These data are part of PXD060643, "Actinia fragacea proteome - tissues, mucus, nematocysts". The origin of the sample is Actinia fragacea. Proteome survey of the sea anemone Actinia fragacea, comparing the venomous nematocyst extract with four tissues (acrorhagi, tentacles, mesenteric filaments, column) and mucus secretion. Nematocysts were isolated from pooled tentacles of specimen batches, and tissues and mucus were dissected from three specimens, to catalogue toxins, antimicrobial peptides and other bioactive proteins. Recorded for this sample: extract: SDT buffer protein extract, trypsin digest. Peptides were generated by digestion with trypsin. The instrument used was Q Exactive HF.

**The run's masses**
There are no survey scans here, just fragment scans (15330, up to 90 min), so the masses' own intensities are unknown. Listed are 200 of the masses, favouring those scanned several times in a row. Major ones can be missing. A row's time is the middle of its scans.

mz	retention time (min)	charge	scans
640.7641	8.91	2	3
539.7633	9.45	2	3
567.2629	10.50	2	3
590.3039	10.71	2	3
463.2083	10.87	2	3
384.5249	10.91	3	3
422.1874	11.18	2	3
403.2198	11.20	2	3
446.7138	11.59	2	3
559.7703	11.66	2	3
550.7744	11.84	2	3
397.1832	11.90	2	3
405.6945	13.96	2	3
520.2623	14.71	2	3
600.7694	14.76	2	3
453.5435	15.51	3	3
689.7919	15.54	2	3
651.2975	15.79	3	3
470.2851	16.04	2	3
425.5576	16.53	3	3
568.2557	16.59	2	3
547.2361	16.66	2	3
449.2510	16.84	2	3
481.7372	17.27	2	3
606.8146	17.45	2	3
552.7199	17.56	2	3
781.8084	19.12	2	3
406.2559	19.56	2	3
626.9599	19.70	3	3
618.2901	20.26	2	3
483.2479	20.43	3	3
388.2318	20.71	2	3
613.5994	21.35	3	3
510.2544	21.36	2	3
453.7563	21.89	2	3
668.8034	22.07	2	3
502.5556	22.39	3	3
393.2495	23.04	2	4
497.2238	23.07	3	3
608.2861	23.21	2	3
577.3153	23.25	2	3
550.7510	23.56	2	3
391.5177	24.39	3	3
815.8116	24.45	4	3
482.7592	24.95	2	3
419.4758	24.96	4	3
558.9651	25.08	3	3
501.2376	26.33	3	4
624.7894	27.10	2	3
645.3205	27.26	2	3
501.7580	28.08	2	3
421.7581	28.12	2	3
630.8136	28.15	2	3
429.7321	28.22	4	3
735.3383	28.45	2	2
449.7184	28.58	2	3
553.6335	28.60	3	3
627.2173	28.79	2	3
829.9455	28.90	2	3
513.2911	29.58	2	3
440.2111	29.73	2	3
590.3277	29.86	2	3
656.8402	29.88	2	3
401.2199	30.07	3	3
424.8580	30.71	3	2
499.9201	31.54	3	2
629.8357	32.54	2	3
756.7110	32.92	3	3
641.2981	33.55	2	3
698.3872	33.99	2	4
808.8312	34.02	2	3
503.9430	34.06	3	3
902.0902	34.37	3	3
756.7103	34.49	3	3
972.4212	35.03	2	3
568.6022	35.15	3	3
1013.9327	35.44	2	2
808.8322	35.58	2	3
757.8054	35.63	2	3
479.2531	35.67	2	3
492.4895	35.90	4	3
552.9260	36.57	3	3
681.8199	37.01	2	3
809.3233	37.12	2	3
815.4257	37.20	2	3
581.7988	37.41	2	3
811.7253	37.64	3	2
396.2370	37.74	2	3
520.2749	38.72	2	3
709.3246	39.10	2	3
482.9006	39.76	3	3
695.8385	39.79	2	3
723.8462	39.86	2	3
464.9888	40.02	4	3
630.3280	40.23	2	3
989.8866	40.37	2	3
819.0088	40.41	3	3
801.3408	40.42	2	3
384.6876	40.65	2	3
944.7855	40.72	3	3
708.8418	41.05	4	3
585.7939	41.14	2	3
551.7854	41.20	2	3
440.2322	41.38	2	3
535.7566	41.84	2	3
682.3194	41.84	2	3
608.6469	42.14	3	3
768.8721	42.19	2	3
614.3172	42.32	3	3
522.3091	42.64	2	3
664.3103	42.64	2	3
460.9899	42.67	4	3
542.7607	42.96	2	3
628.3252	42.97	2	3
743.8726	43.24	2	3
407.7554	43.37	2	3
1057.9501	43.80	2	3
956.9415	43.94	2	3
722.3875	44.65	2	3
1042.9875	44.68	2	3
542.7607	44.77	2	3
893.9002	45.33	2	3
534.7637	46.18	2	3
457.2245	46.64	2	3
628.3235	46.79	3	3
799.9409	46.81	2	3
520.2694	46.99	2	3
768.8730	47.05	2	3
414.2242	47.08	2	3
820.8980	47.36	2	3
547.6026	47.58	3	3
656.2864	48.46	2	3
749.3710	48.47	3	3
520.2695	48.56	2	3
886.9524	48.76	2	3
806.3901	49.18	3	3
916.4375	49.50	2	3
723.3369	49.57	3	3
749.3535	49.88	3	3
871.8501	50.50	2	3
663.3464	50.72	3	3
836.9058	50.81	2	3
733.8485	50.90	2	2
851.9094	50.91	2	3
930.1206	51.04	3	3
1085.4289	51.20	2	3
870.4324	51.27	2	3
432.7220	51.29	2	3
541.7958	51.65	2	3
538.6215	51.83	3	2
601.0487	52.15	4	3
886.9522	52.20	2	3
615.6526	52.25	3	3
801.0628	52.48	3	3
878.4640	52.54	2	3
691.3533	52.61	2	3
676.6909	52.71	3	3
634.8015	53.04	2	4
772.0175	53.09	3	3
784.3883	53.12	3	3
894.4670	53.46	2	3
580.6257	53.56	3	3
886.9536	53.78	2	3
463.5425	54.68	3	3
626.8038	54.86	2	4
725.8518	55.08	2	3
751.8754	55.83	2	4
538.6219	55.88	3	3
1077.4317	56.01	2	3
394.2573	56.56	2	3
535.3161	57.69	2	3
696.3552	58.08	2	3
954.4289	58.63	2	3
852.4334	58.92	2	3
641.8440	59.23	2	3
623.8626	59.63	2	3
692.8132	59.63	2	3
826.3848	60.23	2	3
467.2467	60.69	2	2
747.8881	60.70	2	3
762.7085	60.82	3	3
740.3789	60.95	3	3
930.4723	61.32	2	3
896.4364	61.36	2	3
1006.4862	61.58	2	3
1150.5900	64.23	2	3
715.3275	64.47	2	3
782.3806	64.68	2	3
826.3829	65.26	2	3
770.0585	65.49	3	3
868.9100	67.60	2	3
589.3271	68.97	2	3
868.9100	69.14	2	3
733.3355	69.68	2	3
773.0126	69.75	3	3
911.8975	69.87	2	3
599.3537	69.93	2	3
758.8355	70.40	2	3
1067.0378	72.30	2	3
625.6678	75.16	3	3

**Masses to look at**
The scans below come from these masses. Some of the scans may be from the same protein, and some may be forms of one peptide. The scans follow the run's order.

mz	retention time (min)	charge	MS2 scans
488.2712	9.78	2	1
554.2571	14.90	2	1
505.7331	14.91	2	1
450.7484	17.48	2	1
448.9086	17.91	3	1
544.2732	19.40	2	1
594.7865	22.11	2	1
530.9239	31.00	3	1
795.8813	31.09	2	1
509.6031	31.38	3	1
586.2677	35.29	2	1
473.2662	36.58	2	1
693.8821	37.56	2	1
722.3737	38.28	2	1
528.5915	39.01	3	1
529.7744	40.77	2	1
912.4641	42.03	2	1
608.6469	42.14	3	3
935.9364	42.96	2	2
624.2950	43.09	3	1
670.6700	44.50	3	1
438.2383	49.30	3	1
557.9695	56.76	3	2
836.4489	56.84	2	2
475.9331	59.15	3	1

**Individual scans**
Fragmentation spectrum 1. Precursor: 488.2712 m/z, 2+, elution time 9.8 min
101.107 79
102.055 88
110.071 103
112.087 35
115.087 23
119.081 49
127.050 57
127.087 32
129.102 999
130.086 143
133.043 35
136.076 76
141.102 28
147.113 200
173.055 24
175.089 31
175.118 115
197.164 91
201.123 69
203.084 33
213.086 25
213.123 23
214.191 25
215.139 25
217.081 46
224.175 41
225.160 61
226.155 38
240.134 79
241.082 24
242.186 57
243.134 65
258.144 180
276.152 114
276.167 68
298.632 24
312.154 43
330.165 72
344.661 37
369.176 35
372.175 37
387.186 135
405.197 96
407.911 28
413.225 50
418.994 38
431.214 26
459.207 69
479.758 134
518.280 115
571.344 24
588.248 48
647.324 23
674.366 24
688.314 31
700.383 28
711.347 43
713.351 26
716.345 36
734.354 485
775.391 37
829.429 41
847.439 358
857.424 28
Ion assignments: 101.107 = a1 | 102.055 = immonium E | 129.102 = y1-H2O | 130.086 = y1-NH3 | 147.113 = y1 | 201.123 = internal LS | 214.191 = a2 | 215.139 = internal EI-CO | 217.081 = internal SE | 224.175 = b2-H2O | 225.160 = b2-NH3 | 242.186 = b2 | 243.134 = internal EI | 258.144 = y2-H2O | 276.152 = y2 | 312.154 = internal LSE-H2O | 330.165 = internal LSE | 372.175 = internal EIE | 387.186 = y3-H2O | 405.197 = y3 | 459.207 = internal SEIE | 479.758 = parent-NH3^2 | 518.280 = y4 | 571.344 = b5 | 647.324 = y5 | 700.383 = b6 | 716.345 = y6-H2O | 734.354 = y6 | 829.429 = b7 | 847.439 = y7
Peptide: KLSEIEEK - 99%
From: Major antigen-like (LOC116302485, A0A6P8ILG1, Actinia tenebrosa)

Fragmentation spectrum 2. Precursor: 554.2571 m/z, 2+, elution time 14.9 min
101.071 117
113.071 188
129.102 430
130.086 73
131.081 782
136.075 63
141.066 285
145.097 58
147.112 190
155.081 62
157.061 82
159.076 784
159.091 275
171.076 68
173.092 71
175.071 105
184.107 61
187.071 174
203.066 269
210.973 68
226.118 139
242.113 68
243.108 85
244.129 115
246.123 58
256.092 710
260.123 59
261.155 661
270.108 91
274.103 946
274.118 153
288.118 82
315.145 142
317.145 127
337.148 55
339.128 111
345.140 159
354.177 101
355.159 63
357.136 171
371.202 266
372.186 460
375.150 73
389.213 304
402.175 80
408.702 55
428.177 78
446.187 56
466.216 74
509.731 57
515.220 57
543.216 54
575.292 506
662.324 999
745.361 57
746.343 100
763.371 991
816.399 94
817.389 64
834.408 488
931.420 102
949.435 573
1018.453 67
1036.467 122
Ion assignments: 101.071 = immonium Q | 129.102 = y1-H2O | 130.086 = y1-NH3 | 131.081 = a2 | 141.066 = b2-H2O | 145.097 = internal AT-CO | 147.112 = y1 | 155.081 = internal AT-H2O | 159.076 = b2 | 159.091 = immonium W | 173.092 = internal AT | 175.071 = internal SD-CO | 187.071 = internal DA | 203.066 = internal SD | 242.113 = internal ATS-H2O | 243.108 = internal QN | 244.129 = y2-NH3 | 246.123 = internal SW-CO | 256.092 = b3-H2O | 260.123 = internal ATS | 261.155 = y2 | 270.108 = internal DAT-H2O | 274.103 = b3 | 274.118 = internal SW | 288.118 = internal DAT | 315.145 = internal WQ | 317.145 = a4 | 345.140 = b4 | 371.202 = y3-H2O | 372.186 = y3-NH3 | 375.150 = internal SDAT | 389.213 = y3 | 402.175 = internal SWQ | 408.702 = y7-H2O^2 | 428.177 = b5-H2O | 446.187 = b5 | 466.216 = y8-H2O^2 | 509.731 = y9-H2O^2 | 575.292 = y4 | 662.324 = y5 | 745.361 = y6-H2O | 746.343 = y6-NH3 | 763.371 = y6 | 816.399 = y7-H2O | 817.389 = y7-NH3 | 834.408 = y7 | 931.420 = y8-H2O | 949.435 = y8 | 1018.453 = y9-H2O | 1036.467 = y9
Peptide: ASDATSWQNK - 99%
From: Major antigen-like (LOC116302485, A0A6P8ILG1, Actinia tenebrosa)

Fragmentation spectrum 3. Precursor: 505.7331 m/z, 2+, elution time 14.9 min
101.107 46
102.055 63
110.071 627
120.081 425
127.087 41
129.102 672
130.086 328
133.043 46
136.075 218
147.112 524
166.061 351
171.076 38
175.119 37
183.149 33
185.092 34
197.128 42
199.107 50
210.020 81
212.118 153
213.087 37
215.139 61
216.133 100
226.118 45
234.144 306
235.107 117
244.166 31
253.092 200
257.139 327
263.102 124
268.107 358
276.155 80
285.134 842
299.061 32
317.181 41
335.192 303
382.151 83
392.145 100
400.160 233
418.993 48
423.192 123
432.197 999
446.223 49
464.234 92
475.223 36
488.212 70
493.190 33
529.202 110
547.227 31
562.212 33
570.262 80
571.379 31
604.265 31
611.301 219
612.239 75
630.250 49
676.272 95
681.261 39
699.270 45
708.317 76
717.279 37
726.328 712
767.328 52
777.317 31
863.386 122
Ion assignments: 101.107 = immonium K | 102.055 = immonium E | 110.071 = immonium H | 120.081 = immonium F | 129.102 = y1-H2O | 130.086 = y1-NH3 | 147.112 = y1 | 216.133 = y2-H2O | 234.144 = y2 | 235.107 = internal DF-CO | 253.092 = internal HD | 257.139 = a2 | 263.102 = internal DF | 285.134 = b2 | 317.181 = y3-H2O | 335.192 = y3 | 382.151 = b3-H2O | 392.145 = internal DFE | 400.160 = b3 | 423.192 = y7-H2O^2 | 432.197 = y7^2 | 446.223 = y4-H2O | 464.234 = y4 | 493.190 = internal DFET | 529.202 = internal HDFE | 547.227 = b4 | 611.301 = y5 | 676.272 = b5 | 708.317 = y6-H2O | 726.328 = y6 | 777.317 = b6 | 863.386 = y7
Peptide: FHDFETSK - 99%
From: Major antigen-like (LOC116302485, A0A6P8ILG1, Actinia tenebrosa)

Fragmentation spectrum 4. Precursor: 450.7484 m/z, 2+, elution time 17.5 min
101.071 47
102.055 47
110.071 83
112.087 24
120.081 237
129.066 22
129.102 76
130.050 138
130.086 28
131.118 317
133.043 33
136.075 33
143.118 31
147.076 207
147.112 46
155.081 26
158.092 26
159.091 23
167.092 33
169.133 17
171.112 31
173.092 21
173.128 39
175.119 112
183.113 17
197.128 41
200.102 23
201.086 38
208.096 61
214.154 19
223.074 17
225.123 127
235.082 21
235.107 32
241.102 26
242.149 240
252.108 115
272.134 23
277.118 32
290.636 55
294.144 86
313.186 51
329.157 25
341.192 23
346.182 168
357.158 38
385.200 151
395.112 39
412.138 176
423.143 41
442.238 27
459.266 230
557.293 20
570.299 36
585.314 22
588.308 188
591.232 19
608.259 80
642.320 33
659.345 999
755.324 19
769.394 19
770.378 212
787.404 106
Ion assignments: 101.071 = immonium Q | 102.055 = immonium E | 112.087 = immonium R-NH3 | 143.118 = internal LG-CO | 158.092 = y1-NH3 | 171.112 = internal LG | 173.092 = internal AE-CO | 175.119 = y1 | 200.102 = internal QA | 201.086 = internal AE | 214.154 = a2 | 225.123 = b2-NH3 | 242.149 = b2 | 272.134 = y2-NH3 | 313.186 = b3 | 329.157 = y3-NH3 | 346.182 = y3 | 385.200 = y7-H2O^2 | 459.266 = y4 | 570.299 = y5-H2O | 588.308 = y5 | 642.320 = y6-NH3 | 659.345 = y6 | 769.394 = y7-H2O | 770.378 = y7-NH3 | 787.404 = y7
Peptide: LQAELGNR - 99%
From: Major antigen-like (LOC116302485, A0A6P8ILG1, Actinia tenebrosa)

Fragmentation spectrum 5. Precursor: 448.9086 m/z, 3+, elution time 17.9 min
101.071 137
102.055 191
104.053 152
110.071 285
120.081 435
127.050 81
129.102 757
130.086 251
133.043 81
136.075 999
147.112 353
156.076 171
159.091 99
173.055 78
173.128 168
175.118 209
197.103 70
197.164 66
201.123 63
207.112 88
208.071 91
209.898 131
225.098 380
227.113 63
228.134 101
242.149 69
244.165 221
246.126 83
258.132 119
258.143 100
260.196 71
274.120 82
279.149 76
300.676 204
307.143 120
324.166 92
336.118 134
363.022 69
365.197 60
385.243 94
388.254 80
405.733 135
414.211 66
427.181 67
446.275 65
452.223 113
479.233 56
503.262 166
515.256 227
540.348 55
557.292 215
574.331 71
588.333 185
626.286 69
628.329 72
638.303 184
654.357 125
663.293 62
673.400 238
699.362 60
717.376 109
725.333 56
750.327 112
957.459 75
Ion assignments: 101.071 = immonium Q | 102.055 = immonium E | 129.102 = y1-H2O | 130.086 = y1-NH3 | 147.112 = y1 | 258.132 = b4^2 | 258.143 = y2-NH3 | 388.254 = y3 | 479.233 = b8^2 | 515.256 = b4 | 588.333 = y5 | 699.362 = y6-H2O | 717.376 = y6 | 957.459 = b8
Peptide: RKDDLEAELQK - 99%
From: Major antigen-like (LOC116302485, A0A6P8ILG1, Actinia tenebrosa)

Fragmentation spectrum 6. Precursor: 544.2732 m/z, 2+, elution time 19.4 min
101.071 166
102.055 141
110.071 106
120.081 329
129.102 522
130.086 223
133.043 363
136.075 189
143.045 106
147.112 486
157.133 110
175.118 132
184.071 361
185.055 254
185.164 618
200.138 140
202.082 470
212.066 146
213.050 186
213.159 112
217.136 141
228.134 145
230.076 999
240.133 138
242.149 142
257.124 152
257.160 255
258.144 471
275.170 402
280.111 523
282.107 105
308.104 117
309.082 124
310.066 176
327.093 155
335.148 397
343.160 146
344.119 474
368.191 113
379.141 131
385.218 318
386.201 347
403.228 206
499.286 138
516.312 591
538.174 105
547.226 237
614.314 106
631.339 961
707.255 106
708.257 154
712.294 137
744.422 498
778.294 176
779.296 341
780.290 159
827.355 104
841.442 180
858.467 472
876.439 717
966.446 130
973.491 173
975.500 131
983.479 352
Ion assignments: 101.071 = immonium Q | 129.102 = y1-H2O | 130.086 = y1-NH3 | 147.112 = y1 | 200.138 = internal NL-CO | 202.082 = a2 | 212.066 = b2-H2O | 213.050 = b2-NH3 | 228.134 = internal NL | 230.076 = b2 | 242.149 = internal LQ | 257.124 = internal QQ | 257.160 = y2-H2O | 258.144 = y2-NH3 | 275.170 = y2 | 327.093 = b3-NH3 | 343.160 = internal DNL | 344.119 = b3 | 385.218 = y3-H2O | 386.201 = y3-NH3 | 403.228 = y3 | 499.286 = y4-NH3 | 516.312 = y4 | 614.314 = y5-NH3 | 631.339 = y5 | 744.422 = y6 | 841.442 = y7-NH3 | 858.467 = y7 | 973.491 = y8
Peptide: NDNLDLQQK - 99%
From: Major antigen-like (LOC116302485, A0A6P8ILG1, Actinia tenebrosa)

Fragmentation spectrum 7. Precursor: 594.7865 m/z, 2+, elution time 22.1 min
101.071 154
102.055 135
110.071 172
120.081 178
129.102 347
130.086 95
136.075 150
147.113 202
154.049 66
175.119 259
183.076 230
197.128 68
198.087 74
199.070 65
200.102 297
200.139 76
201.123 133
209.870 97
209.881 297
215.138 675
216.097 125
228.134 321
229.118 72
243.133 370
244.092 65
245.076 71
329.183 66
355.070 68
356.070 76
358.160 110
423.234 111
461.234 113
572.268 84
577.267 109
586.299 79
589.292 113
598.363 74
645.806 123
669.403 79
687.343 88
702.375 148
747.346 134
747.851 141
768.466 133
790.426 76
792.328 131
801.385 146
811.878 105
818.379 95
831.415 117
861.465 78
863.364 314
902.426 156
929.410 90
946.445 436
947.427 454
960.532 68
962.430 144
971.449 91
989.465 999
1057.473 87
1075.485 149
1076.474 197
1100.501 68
Ion assignments: 101.071 = immonium Q | 102.055 = immonium E | 129.102 = y1-H2O | 130.086 = y1-NH3 | 147.113 = y1 | 200.139 = y2-H2O | 201.123 = y2-NH3 | 215.138 = a2 | 243.133 = b2 | 329.183 = y3-H2O | 358.160 = b3 | 461.234 = y4 | 572.268 = y5-NH3 | 589.292 = y5 | 702.375 = y6 | 831.415 = y7 | 929.410 = y8-NH3 | 946.445 = y8 | 1057.473 = y9-H2O | 1075.485 = y9
Peptide: LEDELQNEAK - 90%
From: Major antigen-like (LOC116302485, A0A6P8ILG1, Actinia tenebrosa)

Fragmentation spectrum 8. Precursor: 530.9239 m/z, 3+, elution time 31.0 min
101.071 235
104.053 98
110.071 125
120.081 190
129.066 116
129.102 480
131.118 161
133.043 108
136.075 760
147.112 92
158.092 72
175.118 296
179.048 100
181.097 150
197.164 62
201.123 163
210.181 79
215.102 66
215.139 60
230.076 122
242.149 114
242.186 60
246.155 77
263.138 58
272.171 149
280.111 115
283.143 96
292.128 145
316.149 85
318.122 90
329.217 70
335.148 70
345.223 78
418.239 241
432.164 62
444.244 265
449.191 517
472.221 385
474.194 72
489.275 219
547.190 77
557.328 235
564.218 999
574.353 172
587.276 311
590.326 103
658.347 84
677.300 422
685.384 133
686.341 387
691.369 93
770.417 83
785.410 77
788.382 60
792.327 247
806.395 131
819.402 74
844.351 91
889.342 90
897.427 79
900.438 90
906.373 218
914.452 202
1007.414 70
Ion assignments: 101.071 = immonium Q | 133.043 = immonium C(cam) | 158.092 = y1-NH3 | 175.118 = y1 | 242.186 = b2 | 316.149 = internal ISD | 318.122 = y2-NH3 | 329.217 = b3 | 335.148 = y2 | 432.164 = y3-NH3 | 444.244 = b4 | 449.191 = y3 | 547.190 = y4-NH3 | 557.328 = b5 | 564.218 = y4 | 677.300 = y5 | 685.384 = b6 | 792.327 = y6 | 889.342 = y7-NH3 | 897.427 = b8-NH3 | 906.373 = y7 | 914.452 = b8
Peptide: KISDLQNDLDNC[+57.0215]R - 99%
From: Major antigen-like (LOC116302485, A0A6P8ILG1, Actinia tenebrosa)

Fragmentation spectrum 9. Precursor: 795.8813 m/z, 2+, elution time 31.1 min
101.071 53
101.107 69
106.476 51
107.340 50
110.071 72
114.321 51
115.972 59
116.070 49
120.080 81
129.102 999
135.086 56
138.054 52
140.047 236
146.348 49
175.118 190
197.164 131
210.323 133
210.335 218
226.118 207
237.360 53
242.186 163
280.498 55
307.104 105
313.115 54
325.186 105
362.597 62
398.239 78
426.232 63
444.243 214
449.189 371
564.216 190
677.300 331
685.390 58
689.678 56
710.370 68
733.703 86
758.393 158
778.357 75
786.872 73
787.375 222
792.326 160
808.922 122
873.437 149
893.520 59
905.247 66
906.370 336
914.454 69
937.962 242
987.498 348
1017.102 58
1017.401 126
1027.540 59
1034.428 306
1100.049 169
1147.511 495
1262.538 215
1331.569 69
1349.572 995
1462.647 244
Same neutral mass as scan 8, at another charge and at about the same time. The peaks in common include scan 8's b6, b8, y1, y3, y4, y5, y6 and y7.
Ion assignments: 101.071 = immonium Q | 101.107 = a1 | 175.118 = y1 | 242.186 = b2 | 426.232 = b4-H2O | 444.243 = b4 | 449.189 = y3 | 564.216 = y4 | 677.300 = y5 | 685.390 = b6 | 786.872 = parent-H2O^2 | 792.326 = y6 | 906.370 = y7 | 914.454 = b8 | 1017.401 = y8-NH3 | 1027.540 = b9 | 1034.428 = y8 | 1147.511 = y9 | 1262.538 = y10 | 1331.569 = y11-H2O | 1349.572 = y11 | 1462.647 = y12
Peptide: KISDLQNDLDNC[+57.0215]R - 99%
From: Major antigen-like (LOC116302485, A0A6P8ILG1, Actinia tenebrosa)

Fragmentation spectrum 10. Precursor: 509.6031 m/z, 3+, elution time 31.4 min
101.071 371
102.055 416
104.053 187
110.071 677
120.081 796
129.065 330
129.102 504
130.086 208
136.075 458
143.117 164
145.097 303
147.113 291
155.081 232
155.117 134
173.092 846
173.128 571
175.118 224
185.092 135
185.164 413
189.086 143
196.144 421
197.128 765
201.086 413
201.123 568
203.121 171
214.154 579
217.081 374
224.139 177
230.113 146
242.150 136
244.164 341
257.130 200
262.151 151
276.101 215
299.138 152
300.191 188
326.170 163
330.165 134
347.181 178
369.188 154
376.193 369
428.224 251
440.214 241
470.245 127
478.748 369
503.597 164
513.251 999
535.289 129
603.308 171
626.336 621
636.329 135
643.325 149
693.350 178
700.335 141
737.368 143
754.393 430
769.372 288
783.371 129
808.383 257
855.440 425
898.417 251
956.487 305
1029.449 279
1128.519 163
Ion assignments: 101.071 = a1 | 110.071 = immonium H | 175.118 = y1 | 214.154 = a2 | 224.139 = b2-H2O | 242.150 = b2 | 257.130 = y4^2 | 262.151 = y2 | 326.170 = b3-NH3 | 330.165 = internal ITD | 369.188 = y6-NH3^2 | 376.193 = y3 | 428.224 = y7^2 | 440.214 = b4-H2O | 478.748 = y8^2 | 503.597 = parent-H2O^3 | 513.251 = y4 | 535.289 = y9^2 | 626.336 = y5 | 643.325 = y11^2 | 737.368 = y6-NH3 | 754.393 = y6 | 855.440 = y7 | 956.487 = y8
Peptide: QITDLTTQLHNSR - 99%
From: Major antigen-like (LOC116302485, A0A6P8ILG1, Actinia tenebrosa)

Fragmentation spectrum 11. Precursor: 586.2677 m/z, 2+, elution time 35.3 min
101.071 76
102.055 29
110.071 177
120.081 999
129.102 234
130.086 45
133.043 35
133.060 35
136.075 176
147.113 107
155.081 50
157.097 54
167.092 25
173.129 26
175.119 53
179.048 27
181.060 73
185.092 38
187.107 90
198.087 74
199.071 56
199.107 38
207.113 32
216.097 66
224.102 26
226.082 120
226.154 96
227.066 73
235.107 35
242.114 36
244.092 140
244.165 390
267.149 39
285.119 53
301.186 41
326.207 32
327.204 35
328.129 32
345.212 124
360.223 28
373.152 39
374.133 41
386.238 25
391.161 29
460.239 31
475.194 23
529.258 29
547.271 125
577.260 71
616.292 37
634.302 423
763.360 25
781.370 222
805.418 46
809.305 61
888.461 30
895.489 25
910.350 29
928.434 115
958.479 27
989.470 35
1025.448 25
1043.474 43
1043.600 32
Ion assignments: 101.071 = a1 | 120.081 = immonium F | 129.102 = y1-H2O | 130.086 = y1-NH3 | 147.113 = y1 | 199.107 = internal TP | 207.113 = internal FS-CO | 216.097 = a2 | 226.082 = b2-H2O | 226.154 = y2-H2O | 227.066 = b2-NH3 | 235.107 = internal FS | 244.092 = b2 | 244.165 = y2 | 327.204 = y3-H2O | 345.212 = y3 | 373.152 = b3-H2O | 374.133 = b3-NH3 | 391.161 = b3 | 460.239 = y4 | 529.258 = y5-H2O | 547.271 = y5 | 577.260 = parent-H2O^2 | 616.292 = y6-H2O | 634.302 = y6 | 763.360 = y7-H2O | 781.370 = y7 | 809.305 = b7-H2O | 910.350 = b8-H2O | 928.434 = y8 | 1025.448 = y9-H2O | 1043.474 = y9
Peptide: QDFFSSDTPK - 99%
From: Major antigen-like (LOC116302485, A0A6P8ILG1, Actinia tenebrosa)

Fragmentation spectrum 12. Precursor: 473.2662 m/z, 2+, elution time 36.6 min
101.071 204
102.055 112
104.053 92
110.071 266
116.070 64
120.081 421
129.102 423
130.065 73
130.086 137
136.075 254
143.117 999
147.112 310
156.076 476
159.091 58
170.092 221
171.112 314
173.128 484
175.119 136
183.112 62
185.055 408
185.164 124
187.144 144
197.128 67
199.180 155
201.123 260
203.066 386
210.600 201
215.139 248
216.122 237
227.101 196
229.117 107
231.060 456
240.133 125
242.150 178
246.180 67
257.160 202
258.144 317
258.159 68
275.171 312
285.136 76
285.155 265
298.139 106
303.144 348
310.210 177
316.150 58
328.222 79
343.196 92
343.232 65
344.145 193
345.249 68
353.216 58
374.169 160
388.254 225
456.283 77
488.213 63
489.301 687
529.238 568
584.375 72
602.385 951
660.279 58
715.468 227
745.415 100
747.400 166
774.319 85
Ion assignments: 101.071 = immonium Q | 129.102 = y1-H2O | 130.086 = y1-NH3 | 147.112 = y1 | 203.066 = a2 | 231.060 = b2 | 257.160 = y2-H2O | 258.144 = y2-NH3 | 275.171 = y2 | 310.210 = internal IIT-H2O | 316.150 = a3 | 328.222 = internal IIT | 343.196 = internal TLQ | 344.145 = b3 | 388.254 = y3 | 456.283 = internal ITLQ | 489.301 = y4 | 584.375 = y5-H2O | 602.385 = y5 | 715.468 = y6
Peptide: DDIITLQK - 99%
From: Major antigen-like (LOC116302485, A0A6P8ILG1, Actinia tenebrosa)

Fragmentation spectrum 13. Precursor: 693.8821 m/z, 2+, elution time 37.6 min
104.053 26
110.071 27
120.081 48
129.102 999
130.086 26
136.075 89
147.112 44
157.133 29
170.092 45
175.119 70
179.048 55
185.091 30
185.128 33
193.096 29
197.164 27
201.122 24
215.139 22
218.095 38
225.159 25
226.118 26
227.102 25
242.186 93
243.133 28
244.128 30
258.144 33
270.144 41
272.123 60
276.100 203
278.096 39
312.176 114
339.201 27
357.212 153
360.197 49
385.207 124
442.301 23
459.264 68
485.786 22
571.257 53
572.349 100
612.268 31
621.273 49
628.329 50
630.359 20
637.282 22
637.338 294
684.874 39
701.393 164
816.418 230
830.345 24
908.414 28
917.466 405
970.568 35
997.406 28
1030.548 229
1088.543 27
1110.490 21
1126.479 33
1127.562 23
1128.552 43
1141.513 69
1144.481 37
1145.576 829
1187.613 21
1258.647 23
Ion assignments: 175.119 = y1 | 215.139 = internal LT | 225.159 = b2-NH3 | 242.186 = b2 | 243.133 = internal EI | 244.128 = internal KD | 339.201 = b3-H2O | 357.212 = b3 | 360.197 = y3 | 459.264 = y4 | 572.349 = y5 | 628.329 = y11-H2O^2 | 637.338 = y11^2 | 684.874 = parent-H2O^2 | 701.393 = y6 | 816.418 = y7 | 917.466 = y8 | 1030.548 = y9 | 1127.562 = y10-H2O | 1128.552 = y10-NH3 | 1145.576 = y10
Peptide: IKDLTDEIVNAR - 99%
From: Major antigen-like (LOC116302485, A0A6P8ILG1, Actinia tenebrosa)

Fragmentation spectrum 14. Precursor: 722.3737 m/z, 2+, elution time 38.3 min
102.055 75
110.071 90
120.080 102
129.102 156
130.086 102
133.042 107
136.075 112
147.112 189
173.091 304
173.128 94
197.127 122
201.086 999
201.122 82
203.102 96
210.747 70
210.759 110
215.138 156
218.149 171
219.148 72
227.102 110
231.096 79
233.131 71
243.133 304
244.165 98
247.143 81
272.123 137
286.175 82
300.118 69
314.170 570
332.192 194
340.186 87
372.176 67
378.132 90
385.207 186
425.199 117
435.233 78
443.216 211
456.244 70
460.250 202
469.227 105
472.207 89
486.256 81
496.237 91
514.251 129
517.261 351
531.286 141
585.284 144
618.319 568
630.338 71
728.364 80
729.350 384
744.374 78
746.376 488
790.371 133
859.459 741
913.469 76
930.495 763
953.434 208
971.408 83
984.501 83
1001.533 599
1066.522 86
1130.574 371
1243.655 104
Ion assignments: 102.055 = immonium E | 129.102 = y1-H2O | 130.086 = y1-NH3 | 147.112 = y1 | 173.091 = a2 | 201.086 = b2 | 201.122 = y2-NH3 | 215.138 = internal EL-CO | 218.149 = y2 | 243.133 = internal EL | 272.123 = internal EAA | 286.175 = a3 | 314.170 = b3 | 332.192 = y3 | 372.176 = internal ELE | 385.207 = internal LEAA | 425.199 = b4-H2O | 443.216 = b4 | 460.250 = y4 | 486.256 = a5 | 496.237 = b5-H2O | 514.251 = b5 | 531.286 = y5 | 585.284 = b6 | 618.319 = y6 | 728.364 = y7-H2O | 729.350 = y7-NH3 | 746.376 = y7 | 859.459 = y8 | 913.469 = b9 | 930.495 = y9 | 984.501 = b10 | 1001.533 = y10 | 1130.574 = y11 | 1243.655 = y12
Peptide: AELEAALQSAQNAK - 99%
From: Major antigen-like (LOC116302485, A0A6P8ILG1, Actinia tenebrosa)

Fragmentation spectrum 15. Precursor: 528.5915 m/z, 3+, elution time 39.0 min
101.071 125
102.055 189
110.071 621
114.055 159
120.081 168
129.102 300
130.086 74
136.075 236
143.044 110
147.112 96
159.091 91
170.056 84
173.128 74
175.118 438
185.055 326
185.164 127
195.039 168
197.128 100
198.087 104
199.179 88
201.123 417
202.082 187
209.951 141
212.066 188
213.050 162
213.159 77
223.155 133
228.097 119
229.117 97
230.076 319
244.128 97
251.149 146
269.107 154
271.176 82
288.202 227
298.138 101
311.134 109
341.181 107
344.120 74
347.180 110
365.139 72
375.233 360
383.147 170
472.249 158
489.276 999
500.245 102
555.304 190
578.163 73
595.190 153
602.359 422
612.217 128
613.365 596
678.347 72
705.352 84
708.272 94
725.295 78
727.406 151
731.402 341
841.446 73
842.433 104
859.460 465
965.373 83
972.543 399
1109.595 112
Ion assignments: 101.071 = immonium Q | 102.055 = immonium E | 110.071 = immonium H | 173.128 = internal SL-CO | 175.118 = y1 | 201.123 = internal SL | 202.082 = a2 | 212.066 = b2-H2O | 213.050 = b2-NH3 | 223.155 = internal HI-CO | 230.076 = b2 | 251.149 = internal HI | 269.107 = internal MH | 271.176 = y2-NH3 | 288.202 = y2 | 344.120 = b3 | 375.233 = y3 | 383.147 = internal NMH | 472.249 = y4-NH3 | 489.276 = y4 | 555.304 = y9^2 | 595.190 = b5-NH3 | 602.359 = y5 | 612.217 = b5 | 708.272 = b6-NH3 | 725.295 = b6 | 731.402 = y6 | 841.446 = y7-H2O | 842.433 = y7-NH3 | 859.460 = y7 | 965.373 = b8-NH3 | 972.543 = y8 | 1109.595 = y9
Peptide: DNNMHIQELNSLR - 99%
From: Major antigen-like (LOC116302485, A0A6P8ILG1, Actinia tenebrosa)

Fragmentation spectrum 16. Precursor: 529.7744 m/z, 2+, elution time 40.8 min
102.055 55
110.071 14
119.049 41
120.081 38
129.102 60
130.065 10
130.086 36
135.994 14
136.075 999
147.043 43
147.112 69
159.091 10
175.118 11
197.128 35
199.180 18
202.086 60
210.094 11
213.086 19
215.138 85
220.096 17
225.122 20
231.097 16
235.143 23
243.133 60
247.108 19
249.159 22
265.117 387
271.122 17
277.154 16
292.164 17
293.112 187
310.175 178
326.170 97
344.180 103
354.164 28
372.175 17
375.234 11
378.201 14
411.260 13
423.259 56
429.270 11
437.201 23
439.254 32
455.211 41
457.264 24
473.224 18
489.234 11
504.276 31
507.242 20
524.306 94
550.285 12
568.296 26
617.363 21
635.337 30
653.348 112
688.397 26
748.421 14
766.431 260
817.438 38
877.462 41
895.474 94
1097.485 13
Ion assignments: 102.055 = immonium E | 129.102 = y1-H2O | 130.086 = y1-NH3 | 136.075 = immonium Y | 147.112 = y1 | 197.128 = internal TL-H2O | 213.086 = internal ET-H2O | 215.138 = internal TL | 225.122 = internal EI-H2O | 231.097 = internal ET | 243.133 = internal EI | 249.159 = internal LY-CO | 265.117 = a2 | 277.154 = internal LY | 292.164 = y2-H2O | 293.112 = b2 | 310.175 = y2 | 326.170 = internal IET-H2O | 344.180 = internal IET | 354.164 = internal EIE-H2O | 372.175 = internal EIE | 378.201 = a3 | 423.259 = y3 | 457.264 = internal IETL | 473.224 = internal EIET | 507.242 = internal ETLY | 524.306 = y4 | 635.337 = y5-H2O | 653.348 = y5 | 748.421 = y6-H2O | 766.431 = y6 | 877.462 = y7-H2O | 895.474 = y7
Peptide: YEIETLYK - 99%
From: Major antigen-like (LOC116302485, A0A6P8ILG1, Actinia tenebrosa)

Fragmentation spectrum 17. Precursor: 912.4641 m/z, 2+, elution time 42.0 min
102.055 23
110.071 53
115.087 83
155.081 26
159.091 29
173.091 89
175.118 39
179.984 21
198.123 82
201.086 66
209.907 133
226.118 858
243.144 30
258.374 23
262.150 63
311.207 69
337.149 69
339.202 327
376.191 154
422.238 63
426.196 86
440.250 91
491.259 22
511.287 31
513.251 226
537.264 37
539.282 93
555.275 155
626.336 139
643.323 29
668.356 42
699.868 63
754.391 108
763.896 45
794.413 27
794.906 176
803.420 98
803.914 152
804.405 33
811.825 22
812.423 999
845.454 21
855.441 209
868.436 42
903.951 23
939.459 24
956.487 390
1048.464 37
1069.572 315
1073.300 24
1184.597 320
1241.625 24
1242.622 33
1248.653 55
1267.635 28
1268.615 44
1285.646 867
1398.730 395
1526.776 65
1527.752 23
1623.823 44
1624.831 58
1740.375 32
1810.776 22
Compared with scan 10, this peptide measures about 297.13 Da heavier. Shared peaks include that scan's y2, y3, y4, y5, y6, y7, y8 and y11^2. Shifted by that mass: scan 10's b2 to 539.282 (b5 here).
Ion assignments: 102.055 = immonium E | 110.071 = immonium H | 173.091 = a2 | 175.118 = y1 | 198.123 = internal PQ-CO | 201.086 = b2 | 226.118 = internal PQ | 262.150 = y2 | 339.202 = internal PQI | 376.191 = y3 | 426.196 = b4 | 440.250 = internal PQIT | 511.287 = a5 | 513.251 = y4 | 539.282 = b5 | 555.275 = internal PQITD | 626.336 = y5 | 643.323 = y11^2 | 668.356 = internal PQITDL | 699.868 = y12^2 | 754.391 = y6 | 763.896 = y13^2 | 803.420 = y14-H2O^2 | 803.914 = y14-NH3^2 | 812.423 = y14^2 | 855.441 = y7 | 868.436 = b8 | 903.951 = parent-NH3^2 | 939.459 = y8-NH3 | 956.487 = y8 | 1069.572 = y9 | 1184.597 = y10 | 1267.635 = y11-H2O | 1268.615 = y11-NH3 | 1285.646 = y11 | 1398.730 = y12 | 1526.776 = y13
Peptide: AEPQITDLTTQLHNSR - 99%
From: Major antigen-like (LOC116302485, A0A6P8ILG1, Actinia tenebrosa)

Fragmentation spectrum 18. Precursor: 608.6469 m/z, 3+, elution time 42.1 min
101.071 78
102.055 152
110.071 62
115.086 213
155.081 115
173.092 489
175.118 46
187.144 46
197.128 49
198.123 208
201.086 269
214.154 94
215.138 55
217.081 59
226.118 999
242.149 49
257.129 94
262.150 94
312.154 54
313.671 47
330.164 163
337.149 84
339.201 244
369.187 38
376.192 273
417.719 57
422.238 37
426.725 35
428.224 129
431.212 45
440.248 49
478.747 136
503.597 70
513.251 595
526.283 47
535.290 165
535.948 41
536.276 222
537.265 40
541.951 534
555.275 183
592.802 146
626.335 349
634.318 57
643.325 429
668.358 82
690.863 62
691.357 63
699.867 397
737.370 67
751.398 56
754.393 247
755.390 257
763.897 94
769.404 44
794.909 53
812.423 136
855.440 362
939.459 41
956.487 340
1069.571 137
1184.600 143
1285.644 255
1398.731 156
The same neutral mass as scan 17, in a different charge state and at about the same time. The peaks in common include that scan's y9, y10, y11, y11^2, y12, y12^2, y13^2 and y14^2.
Ion assignments: 101.071 = immonium Q | 102.055 = immonium E | 110.071 = immonium H | 173.092 = a2 | 175.118 = y1 | 187.144 = internal IT-CO | 197.128 = internal IT-H2O | 198.123 = internal PQ-CO | 201.086 = b2 | 214.154 = internal QI-CO | 215.138 = internal IT | 217.081 = internal TD | 226.118 = internal PQ | 242.149 = internal QI | 257.129 = y4^2 | 262.150 = y2 | 312.154 = internal ITD-H2O | 313.671 = y5^2 | 330.164 = internal ITD | 339.201 = internal PQI | 369.187 = y6-NH3^2 | 376.192 = y3 | 428.224 = y7^2 | 431.212 = internal TDLT | 440.248 = internal PQIT | 478.747 = y8^2 | 513.251 = y4 | 526.283 = y9-H2O^2 | 535.290 = y9^2 | 541.951 = y14^3 | 555.275 = internal PQITD | 592.802 = y10^2 | 626.335 = y5 | 634.318 = y11-H2O^2 | 643.325 = y11^2 | 668.358 = internal PQITDL | 690.863 = y12-H2O^2 | 691.357 = y12-NH3^2 | 699.867 = y12^2 | 737.370 = y6-NH3 | 754.393 = y6 | 755.390 = y13-NH3^2 | 763.897 = y13^2 | 812.423 = y14^2 | 855.440 = y7 | 939.459 = y8-NH3 | 956.487 = y8 | 1069.571 = y9 | 1184.600 = y10 | 1285.644 = y11 | 1398.731 = y12
Peptide: AEPQITDLTTQLHNSR - 99%
From: Major antigen-like (LOC116302485, A0A6P8ILG1, Actinia tenebrosa)

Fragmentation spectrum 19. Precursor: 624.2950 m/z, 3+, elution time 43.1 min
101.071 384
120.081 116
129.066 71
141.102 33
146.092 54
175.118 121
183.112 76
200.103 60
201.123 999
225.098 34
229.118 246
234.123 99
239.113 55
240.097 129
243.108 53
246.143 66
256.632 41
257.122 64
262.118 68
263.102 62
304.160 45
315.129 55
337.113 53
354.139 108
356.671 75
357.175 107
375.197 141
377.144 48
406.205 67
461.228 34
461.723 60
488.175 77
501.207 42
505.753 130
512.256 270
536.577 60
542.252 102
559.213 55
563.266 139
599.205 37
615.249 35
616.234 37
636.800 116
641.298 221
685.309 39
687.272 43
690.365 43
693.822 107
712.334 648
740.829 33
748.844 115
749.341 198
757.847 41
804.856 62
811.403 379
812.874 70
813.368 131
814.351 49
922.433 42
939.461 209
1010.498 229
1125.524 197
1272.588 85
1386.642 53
Ion assignments: 101.071 = immonium Q | 120.081 = immonium F | 175.118 = y1 | 200.103 = internal AQ | 201.123 = a2 | 229.118 = b2 | 234.123 = internal NF-CO | 243.108 = internal QN | 256.632 = y4^2 | 257.122 = internal QQ | 262.118 = internal NF | 263.102 = internal FD | 304.160 = y2 | 315.129 = internal DAQ | 356.671 = y6^2 | 357.175 = b3 | 375.197 = y3 | 377.144 = internal NFD | 406.205 = y7^2 | 461.228 = y8-H2O^2 | 461.723 = y8-NH3^2 | 505.753 = y9^2 | 512.256 = y4 | 563.266 = y10^2 | 636.800 = y11^2 | 641.298 = y5 | 685.309 = y12-NH3^2 | 693.822 = y12^2 | 712.334 = y6 | 748.844 = b13^2 | 749.341 = y13-NH3^2 | 757.847 = y13^2 | 811.403 = y7 | 812.874 = y14-H2O^2 | 813.368 = y14-NH3^2 | 922.433 = y8-NH3 | 939.461 = y8 | 1010.498 = y9 | 1125.524 = y10 | 1272.588 = y11 | 1386.642 = y12
Peptide: DLQQNFDAQVAEHAER - 99%
From: Major antigen-like (LOC116302485, A0A6P8ILG1, Actinia tenebrosa)

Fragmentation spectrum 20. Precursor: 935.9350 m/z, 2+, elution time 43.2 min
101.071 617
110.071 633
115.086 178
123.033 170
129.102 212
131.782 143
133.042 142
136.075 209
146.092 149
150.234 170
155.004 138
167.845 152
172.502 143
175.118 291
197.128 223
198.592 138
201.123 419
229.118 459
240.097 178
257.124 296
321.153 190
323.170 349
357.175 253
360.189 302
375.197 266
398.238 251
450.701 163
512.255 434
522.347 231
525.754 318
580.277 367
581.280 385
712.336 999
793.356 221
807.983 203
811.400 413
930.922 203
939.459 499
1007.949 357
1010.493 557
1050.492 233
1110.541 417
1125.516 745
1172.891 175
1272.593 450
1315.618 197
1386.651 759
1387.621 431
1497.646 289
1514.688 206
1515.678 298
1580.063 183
Same neutral mass as scan 19, in a different charge state and at about the same time. The peaks in common include scan 19's y3, y4, y6, y7, y8, y9, y10 and y11.
Ion assignments: 101.071 = immonium Q | 110.071 = immonium H | 175.118 = y1 | 201.123 = a2 | 229.118 = b2 | 257.124 = internal QQ | 357.175 = b3 | 375.197 = y3 | 512.255 = y4 | 712.336 = y6 | 811.400 = y7 | 939.459 = y8 | 1010.493 = y9 | 1125.516 = y10 | 1272.593 = y11 | 1514.688 = y13
Peptide: DLQQNFDAQVAEHAER - 99%
From: Major antigen-like (LOC116302485, A0A6P8ILG1, Actinia tenebrosa)

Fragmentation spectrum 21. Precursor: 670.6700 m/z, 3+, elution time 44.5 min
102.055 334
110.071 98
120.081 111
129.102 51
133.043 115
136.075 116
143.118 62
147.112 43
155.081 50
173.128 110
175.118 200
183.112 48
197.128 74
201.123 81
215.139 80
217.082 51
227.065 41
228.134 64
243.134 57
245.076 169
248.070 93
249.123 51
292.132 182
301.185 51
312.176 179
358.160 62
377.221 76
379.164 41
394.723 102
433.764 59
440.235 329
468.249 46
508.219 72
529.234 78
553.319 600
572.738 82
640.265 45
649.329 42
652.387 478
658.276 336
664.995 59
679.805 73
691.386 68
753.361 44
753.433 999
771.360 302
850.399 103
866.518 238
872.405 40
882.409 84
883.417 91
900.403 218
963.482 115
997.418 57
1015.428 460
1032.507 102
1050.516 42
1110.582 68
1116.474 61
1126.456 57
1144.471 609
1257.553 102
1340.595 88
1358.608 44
Ion assignments: 102.055 = a1 | 110.071 = immonium H | 173.128 = internal TV-CO | 175.118 = y1 | 183.112 = internal TV-H2O | 197.128 = internal LT-H2O | 201.123 = internal TV | 215.139 = internal LT | 217.082 = internal ED-CO | 227.065 = internal ED-H2O | 243.134 = internal EL | 245.076 = internal ED | 312.176 = y2 | 358.160 = internal LED | 377.221 = y6^2 | 433.764 = y7^2 | 440.235 = y3 | 508.219 = b8^2 | 529.234 = b4 | 553.319 = y4 | 572.738 = b9^2 | 640.265 = b5-H2O | 652.387 = y5 | 658.276 = b5 | 664.995 = parent-NH3^3 | 679.805 = b11^2 | 753.433 = y6 | 771.360 = b6 | 866.518 = y7 | 872.405 = a7 | 900.403 = b7 | 997.418 = b8-H2O | 1015.428 = b8 | 1110.582 = y9 | 1116.474 = a9 | 1126.456 = b9-H2O | 1144.471 = b9 | 1257.553 = b10 | 1340.595 = b11-H2O | 1358.608 = b11
Peptide: ERNEELEDELTVLQHR - 99%
From: Major antigen-like (LOC116302485, A0A6P8ILG1, Actinia tenebrosa)

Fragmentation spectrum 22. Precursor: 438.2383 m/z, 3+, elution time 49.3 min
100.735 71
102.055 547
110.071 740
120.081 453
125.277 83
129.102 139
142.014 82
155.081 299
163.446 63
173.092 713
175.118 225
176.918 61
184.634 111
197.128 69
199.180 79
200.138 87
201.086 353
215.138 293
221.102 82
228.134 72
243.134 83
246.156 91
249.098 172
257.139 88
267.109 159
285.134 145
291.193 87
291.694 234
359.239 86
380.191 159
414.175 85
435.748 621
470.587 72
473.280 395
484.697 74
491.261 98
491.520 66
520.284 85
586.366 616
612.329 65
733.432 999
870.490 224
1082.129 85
Ion assignments: 102.055 = immonium E | 110.071 = immonium H | 120.081 = immonium F | 173.092 = a2 | 175.118 = y1 | 200.138 = internal LN-CO | 201.086 = b2 | 215.138 = internal EL-CO | 228.134 = internal LN | 243.134 = internal EL | 246.156 = y2 | 249.098 = internal EH-H2O | 257.139 = internal HF-CO | 267.109 = internal EH | 285.134 = internal HF | 359.239 = y3 | 380.191 = internal LEH | 414.175 = internal EHF | 435.748 = y7^2 | 473.280 = y4 | 491.261 = y8-H2O^2 | 586.366 = y5 | 612.329 = y10-H2O^2 | 733.432 = y6 | 870.490 = y7
Peptide: AELEHFLNLAR - 99%
From: Major antigen-like (LOC116302485, A0A6P8ILG1, Actinia tenebrosa)

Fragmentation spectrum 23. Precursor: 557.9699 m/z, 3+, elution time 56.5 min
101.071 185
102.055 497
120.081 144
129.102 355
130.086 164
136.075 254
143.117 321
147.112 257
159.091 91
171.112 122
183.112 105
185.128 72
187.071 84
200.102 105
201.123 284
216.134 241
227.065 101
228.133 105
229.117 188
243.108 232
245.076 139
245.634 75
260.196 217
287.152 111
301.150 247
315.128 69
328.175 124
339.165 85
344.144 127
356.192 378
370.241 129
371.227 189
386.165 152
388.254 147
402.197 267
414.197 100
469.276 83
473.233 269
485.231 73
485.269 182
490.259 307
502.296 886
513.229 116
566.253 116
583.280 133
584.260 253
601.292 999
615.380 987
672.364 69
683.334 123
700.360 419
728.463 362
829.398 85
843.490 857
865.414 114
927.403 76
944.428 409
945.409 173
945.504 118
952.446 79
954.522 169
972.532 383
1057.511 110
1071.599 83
Ion assignments: 101.071 = immonium Q | 102.055 = immonium E | 129.102 = y1-H2O | 130.086 = y1-NH3 | 147.112 = y1 | 187.071 = internal AD | 200.102 = internal AQ | 201.123 = internal VE-CO | 216.134 = b2 | 227.065 = internal ED-H2O | 228.133 = internal QV | 229.117 = internal VE | 243.108 = internal NQ | 245.076 = internal ED | 260.196 = y2 | 301.150 = b6^2 | 315.128 = internal DAQ | 344.144 = internal VED | 356.192 = internal LNQ | 370.241 = y3-H2O | 371.227 = y3-NH3 | 386.165 = internal ADAQ | 388.254 = y3 | 402.197 = b4 | 414.197 = internal DAQV | 469.276 = internal LLNQ | 473.233 = b5 | 485.269 = y4-NH3 | 502.296 = y4 | 583.280 = b6-H2O | 584.260 = b6-NH3 | 601.292 = b6 | 615.380 = y5 | 672.364 = a7 | 683.334 = b7-NH3 | 700.360 = b7 | 728.463 = y6 | 829.398 = b8 | 843.490 = y7 | 927.403 = b9-NH3 | 944.428 = b9 | 954.522 = y8-H2O | 972.532 = y8 | 1057.511 = b10 | 1071.599 = y9
Peptide: SKADAQVEDLLNQLK - 99%
From: Major antigen-like (LOC116302485, A0A6P8ILG1, Actinia tenebrosa)

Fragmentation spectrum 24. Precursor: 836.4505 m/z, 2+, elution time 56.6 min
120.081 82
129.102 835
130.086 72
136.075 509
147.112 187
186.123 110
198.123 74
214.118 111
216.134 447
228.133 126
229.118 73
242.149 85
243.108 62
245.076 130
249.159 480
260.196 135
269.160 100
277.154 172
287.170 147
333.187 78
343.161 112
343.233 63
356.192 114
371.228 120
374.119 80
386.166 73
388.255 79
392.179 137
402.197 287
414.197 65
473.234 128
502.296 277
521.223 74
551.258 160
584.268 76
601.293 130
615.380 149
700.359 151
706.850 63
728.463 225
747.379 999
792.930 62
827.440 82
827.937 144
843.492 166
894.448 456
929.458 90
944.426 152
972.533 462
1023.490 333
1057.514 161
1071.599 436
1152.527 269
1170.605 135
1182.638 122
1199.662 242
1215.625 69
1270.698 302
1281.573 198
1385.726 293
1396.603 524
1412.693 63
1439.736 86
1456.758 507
Same neutral mass as scan 23, at another charge and at about the same time. Shared peaks include that scan's y2, y3, y4, y5, y6, y7, y8 and y9.
Ion assignments: 129.102 = y1-H2O | 130.086 = y1-NH3 | 147.112 = y1 | 198.123 = b2-H2O | 216.134 = b2 | 228.133 = internal QV | 229.118 = internal VE | 242.149 = internal QL | 243.108 = internal NQ | 245.076 = internal ED | 260.196 = y2 | 269.160 = b3-H2O | 287.170 = b3 | 356.192 = internal LNQ | 371.228 = y3-NH3 | 386.166 = internal ADAQ | 388.255 = y3 | 402.197 = b4 | 414.197 = internal DAQV | 473.234 = b5 | 502.296 = y4 | 584.268 = b6-NH3 | 601.293 = b6 | 615.380 = y5 | 700.359 = b7 | 706.850 = b13^2 | 728.463 = y6 | 792.930 = y14^2 | 827.440 = parent-H2O^2 | 827.937 = parent-NH3^2 | 843.492 = y7 | 944.426 = b9 | 972.533 = y8 | 1057.514 = b10 | 1071.599 = y9 | 1170.605 = b11 | 1182.638 = y10-NH3 | 1199.662 = y10 | 1270.698 = y11 | 1385.726 = y12 | 1412.693 = b13 | 1439.736 = y13-NH3 | 1456.758 = y13
Peptide: SKADAQVEDLLNQLK - 99%
From: Major antigen-like (LOC116302485, A0A6P8ILG1, Actinia tenebrosa)
Looks chimeric with: YLDEEEFPVSMTGR, 2+, precursor 836.88. Ions: 277.154 = b2 | 333.187 = y3 | 392.179 = b3 | 521.223 = b4 | 551.258 = y5 | 747.379 = y7 | 894.448 = y8 | 1023.490 = y9 | 1152.527 = y10 | 1281.573 = y11 | 1396.603 = y12

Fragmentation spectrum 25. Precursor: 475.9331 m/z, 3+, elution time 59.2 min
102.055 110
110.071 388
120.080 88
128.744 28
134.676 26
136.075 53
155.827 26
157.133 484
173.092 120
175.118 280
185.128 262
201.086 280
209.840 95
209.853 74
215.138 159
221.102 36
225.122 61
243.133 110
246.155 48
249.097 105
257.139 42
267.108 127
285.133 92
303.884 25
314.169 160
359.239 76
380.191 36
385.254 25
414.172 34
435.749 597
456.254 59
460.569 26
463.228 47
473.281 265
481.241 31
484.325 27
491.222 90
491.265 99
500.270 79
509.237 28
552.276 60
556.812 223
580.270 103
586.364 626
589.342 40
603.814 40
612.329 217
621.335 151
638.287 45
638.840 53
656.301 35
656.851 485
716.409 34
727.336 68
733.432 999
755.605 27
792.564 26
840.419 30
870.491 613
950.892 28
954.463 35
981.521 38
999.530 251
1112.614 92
Against scan 22, the neutral mass is about 113.08 Da heavier. The peaks in common include scan 22's y1, y2, y3, y4, y5, y6, y7 and y7^2. Shifted by that mass: scan 22's b2 to 314.169 (b3 here).
Ion assignments: 102.055 = immonium E | 110.071 = immonium H | 120.080 = immonium F | 157.133 = a2 | 173.092 = internal AE-CO | 175.118 = y1 | 185.128 = b2 | 201.086 = internal AE | 215.138 = internal EL-CO | 225.122 = internal EL-H2O | 243.133 = internal EL | 246.155 = y2 | 249.097 = internal EH-H2O | 257.139 = internal HF-CO | 267.108 = internal EH | 285.133 = internal HF | 314.169 = b3 | 359.239 = y3 | 380.191 = internal LEH | 414.172 = internal EHF | 435.749 = y7^2 | 456.254 = y4-NH3 | 473.281 = y4 | 491.265 = y8-H2O^2 | 500.270 = y8^2 | 556.812 = y9^2 | 586.364 = y5 | 612.329 = y10-H2O^2 | 621.335 = y10^2 | 656.851 = y11^2 | 716.409 = y6-NH3 | 733.432 = y6 | 840.419 = b7 | 870.491 = y7 | 981.521 = y8-H2O | 999.530 = y8 | 1112.614 = y9
Peptide: IAELEHFLNLAR - 99%
From: Major antigen-like (LOC116302485, A0A6P8ILG1, Actinia tenebrosa)

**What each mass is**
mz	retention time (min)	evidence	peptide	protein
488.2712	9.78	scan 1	KLSEIEEK	Major antigen-like (A0A6P8ILG1)
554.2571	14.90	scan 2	ASDATSWQNK	Major antigen-like (A0A6P8ILG1)
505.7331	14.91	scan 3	FHDFETSK	Major antigen-like (A0A6P8ILG1)
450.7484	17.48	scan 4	LQAELGNR	Major antigen-like (A0A6P8ILG1)
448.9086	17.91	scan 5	RKDDLEAELQK	Major antigen-like (A0A6P8ILG1)
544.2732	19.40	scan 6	NDNLDLQQK	Major antigen-like (A0A6P8ILG1)
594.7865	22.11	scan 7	LEDELQNEAK	Major antigen-like (A0A6P8ILG1)
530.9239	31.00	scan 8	KISDLQNDLDNC[+57.0215]R	Major antigen-like (A0A6P8ILG1)
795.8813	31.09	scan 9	KISDLQNDLDNC[+57.0215]R	Major antigen-like (A0A6P8ILG1)
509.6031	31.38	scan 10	QITDLTTQLHNSR	Major antigen-like (A0A6P8ILG1)
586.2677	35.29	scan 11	QDFFSSDTPK	Major antigen-like (A0A6P8ILG1)
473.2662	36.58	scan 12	DDIITLQK	Major antigen-like (A0A6P8ILG1)
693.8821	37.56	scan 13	IKDLTDEIVNAR	Major antigen-like (A0A6P8ILG1)
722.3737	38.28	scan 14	AELEAALQSAQNAK	Major antigen-like (A0A6P8ILG1)
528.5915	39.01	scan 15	DNNMHIQELNSLR	Major antigen-like (A0A6P8ILG1)
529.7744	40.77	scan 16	YEIETLYK	Major antigen-like (A0A6P8ILG1)
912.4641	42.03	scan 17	AEPQITDLTTQLHNSR	Major antigen-like (A0A6P8ILG1)
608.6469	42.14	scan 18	AEPQITDLTTQLHNSR	Major antigen-like (A0A6P8ILG1)
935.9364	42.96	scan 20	DLQQNFDAQVAEHAER	Major antigen-like (A0A6P8ILG1)
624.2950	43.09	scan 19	DLQQNFDAQVAEHAER	Major antigen-like (A0A6P8ILG1)
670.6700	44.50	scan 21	ERNEELEDELTVLQHR	Major antigen-like (A0A6P8ILG1)
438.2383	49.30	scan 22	AELEHFLNLAR	Major antigen-like (A0A6P8ILG1)
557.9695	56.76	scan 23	SKADAQVEDLLNQLK	Major antigen-like (A0A6P8ILG1)
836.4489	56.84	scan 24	SKADAQVEDLLNQLK	Major antigen-like (A0A6P8ILG1)
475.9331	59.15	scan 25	IAELEHFLNLAR	Major antigen-like (A0A6P8ILG1)

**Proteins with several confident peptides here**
- Scans 1, 2, 3, 4, 5, 6, 7, 8, 9, 10, 11, 12, 13, 14, 15, 16, 17, 18, 19, 20, 21, 22, 23, 24 and 25: 21 peptides of Major antigen-like (LOC116302485, A0A6P8ILG1, Actinia tenebrosa). These scans cover residues 1231-1238, 1347-1355, 1683-1690, 1741-1753, 1762-1772, 1917-1928, 2164-2175, 2207-2220, 2237-2246, 2278-2293, 2342-2357, 2423-2432, 2479-2486, 2488-2500, 2602-2617, 2623-2638, 2693-2707 and 2793-2802 of its 2835 residues.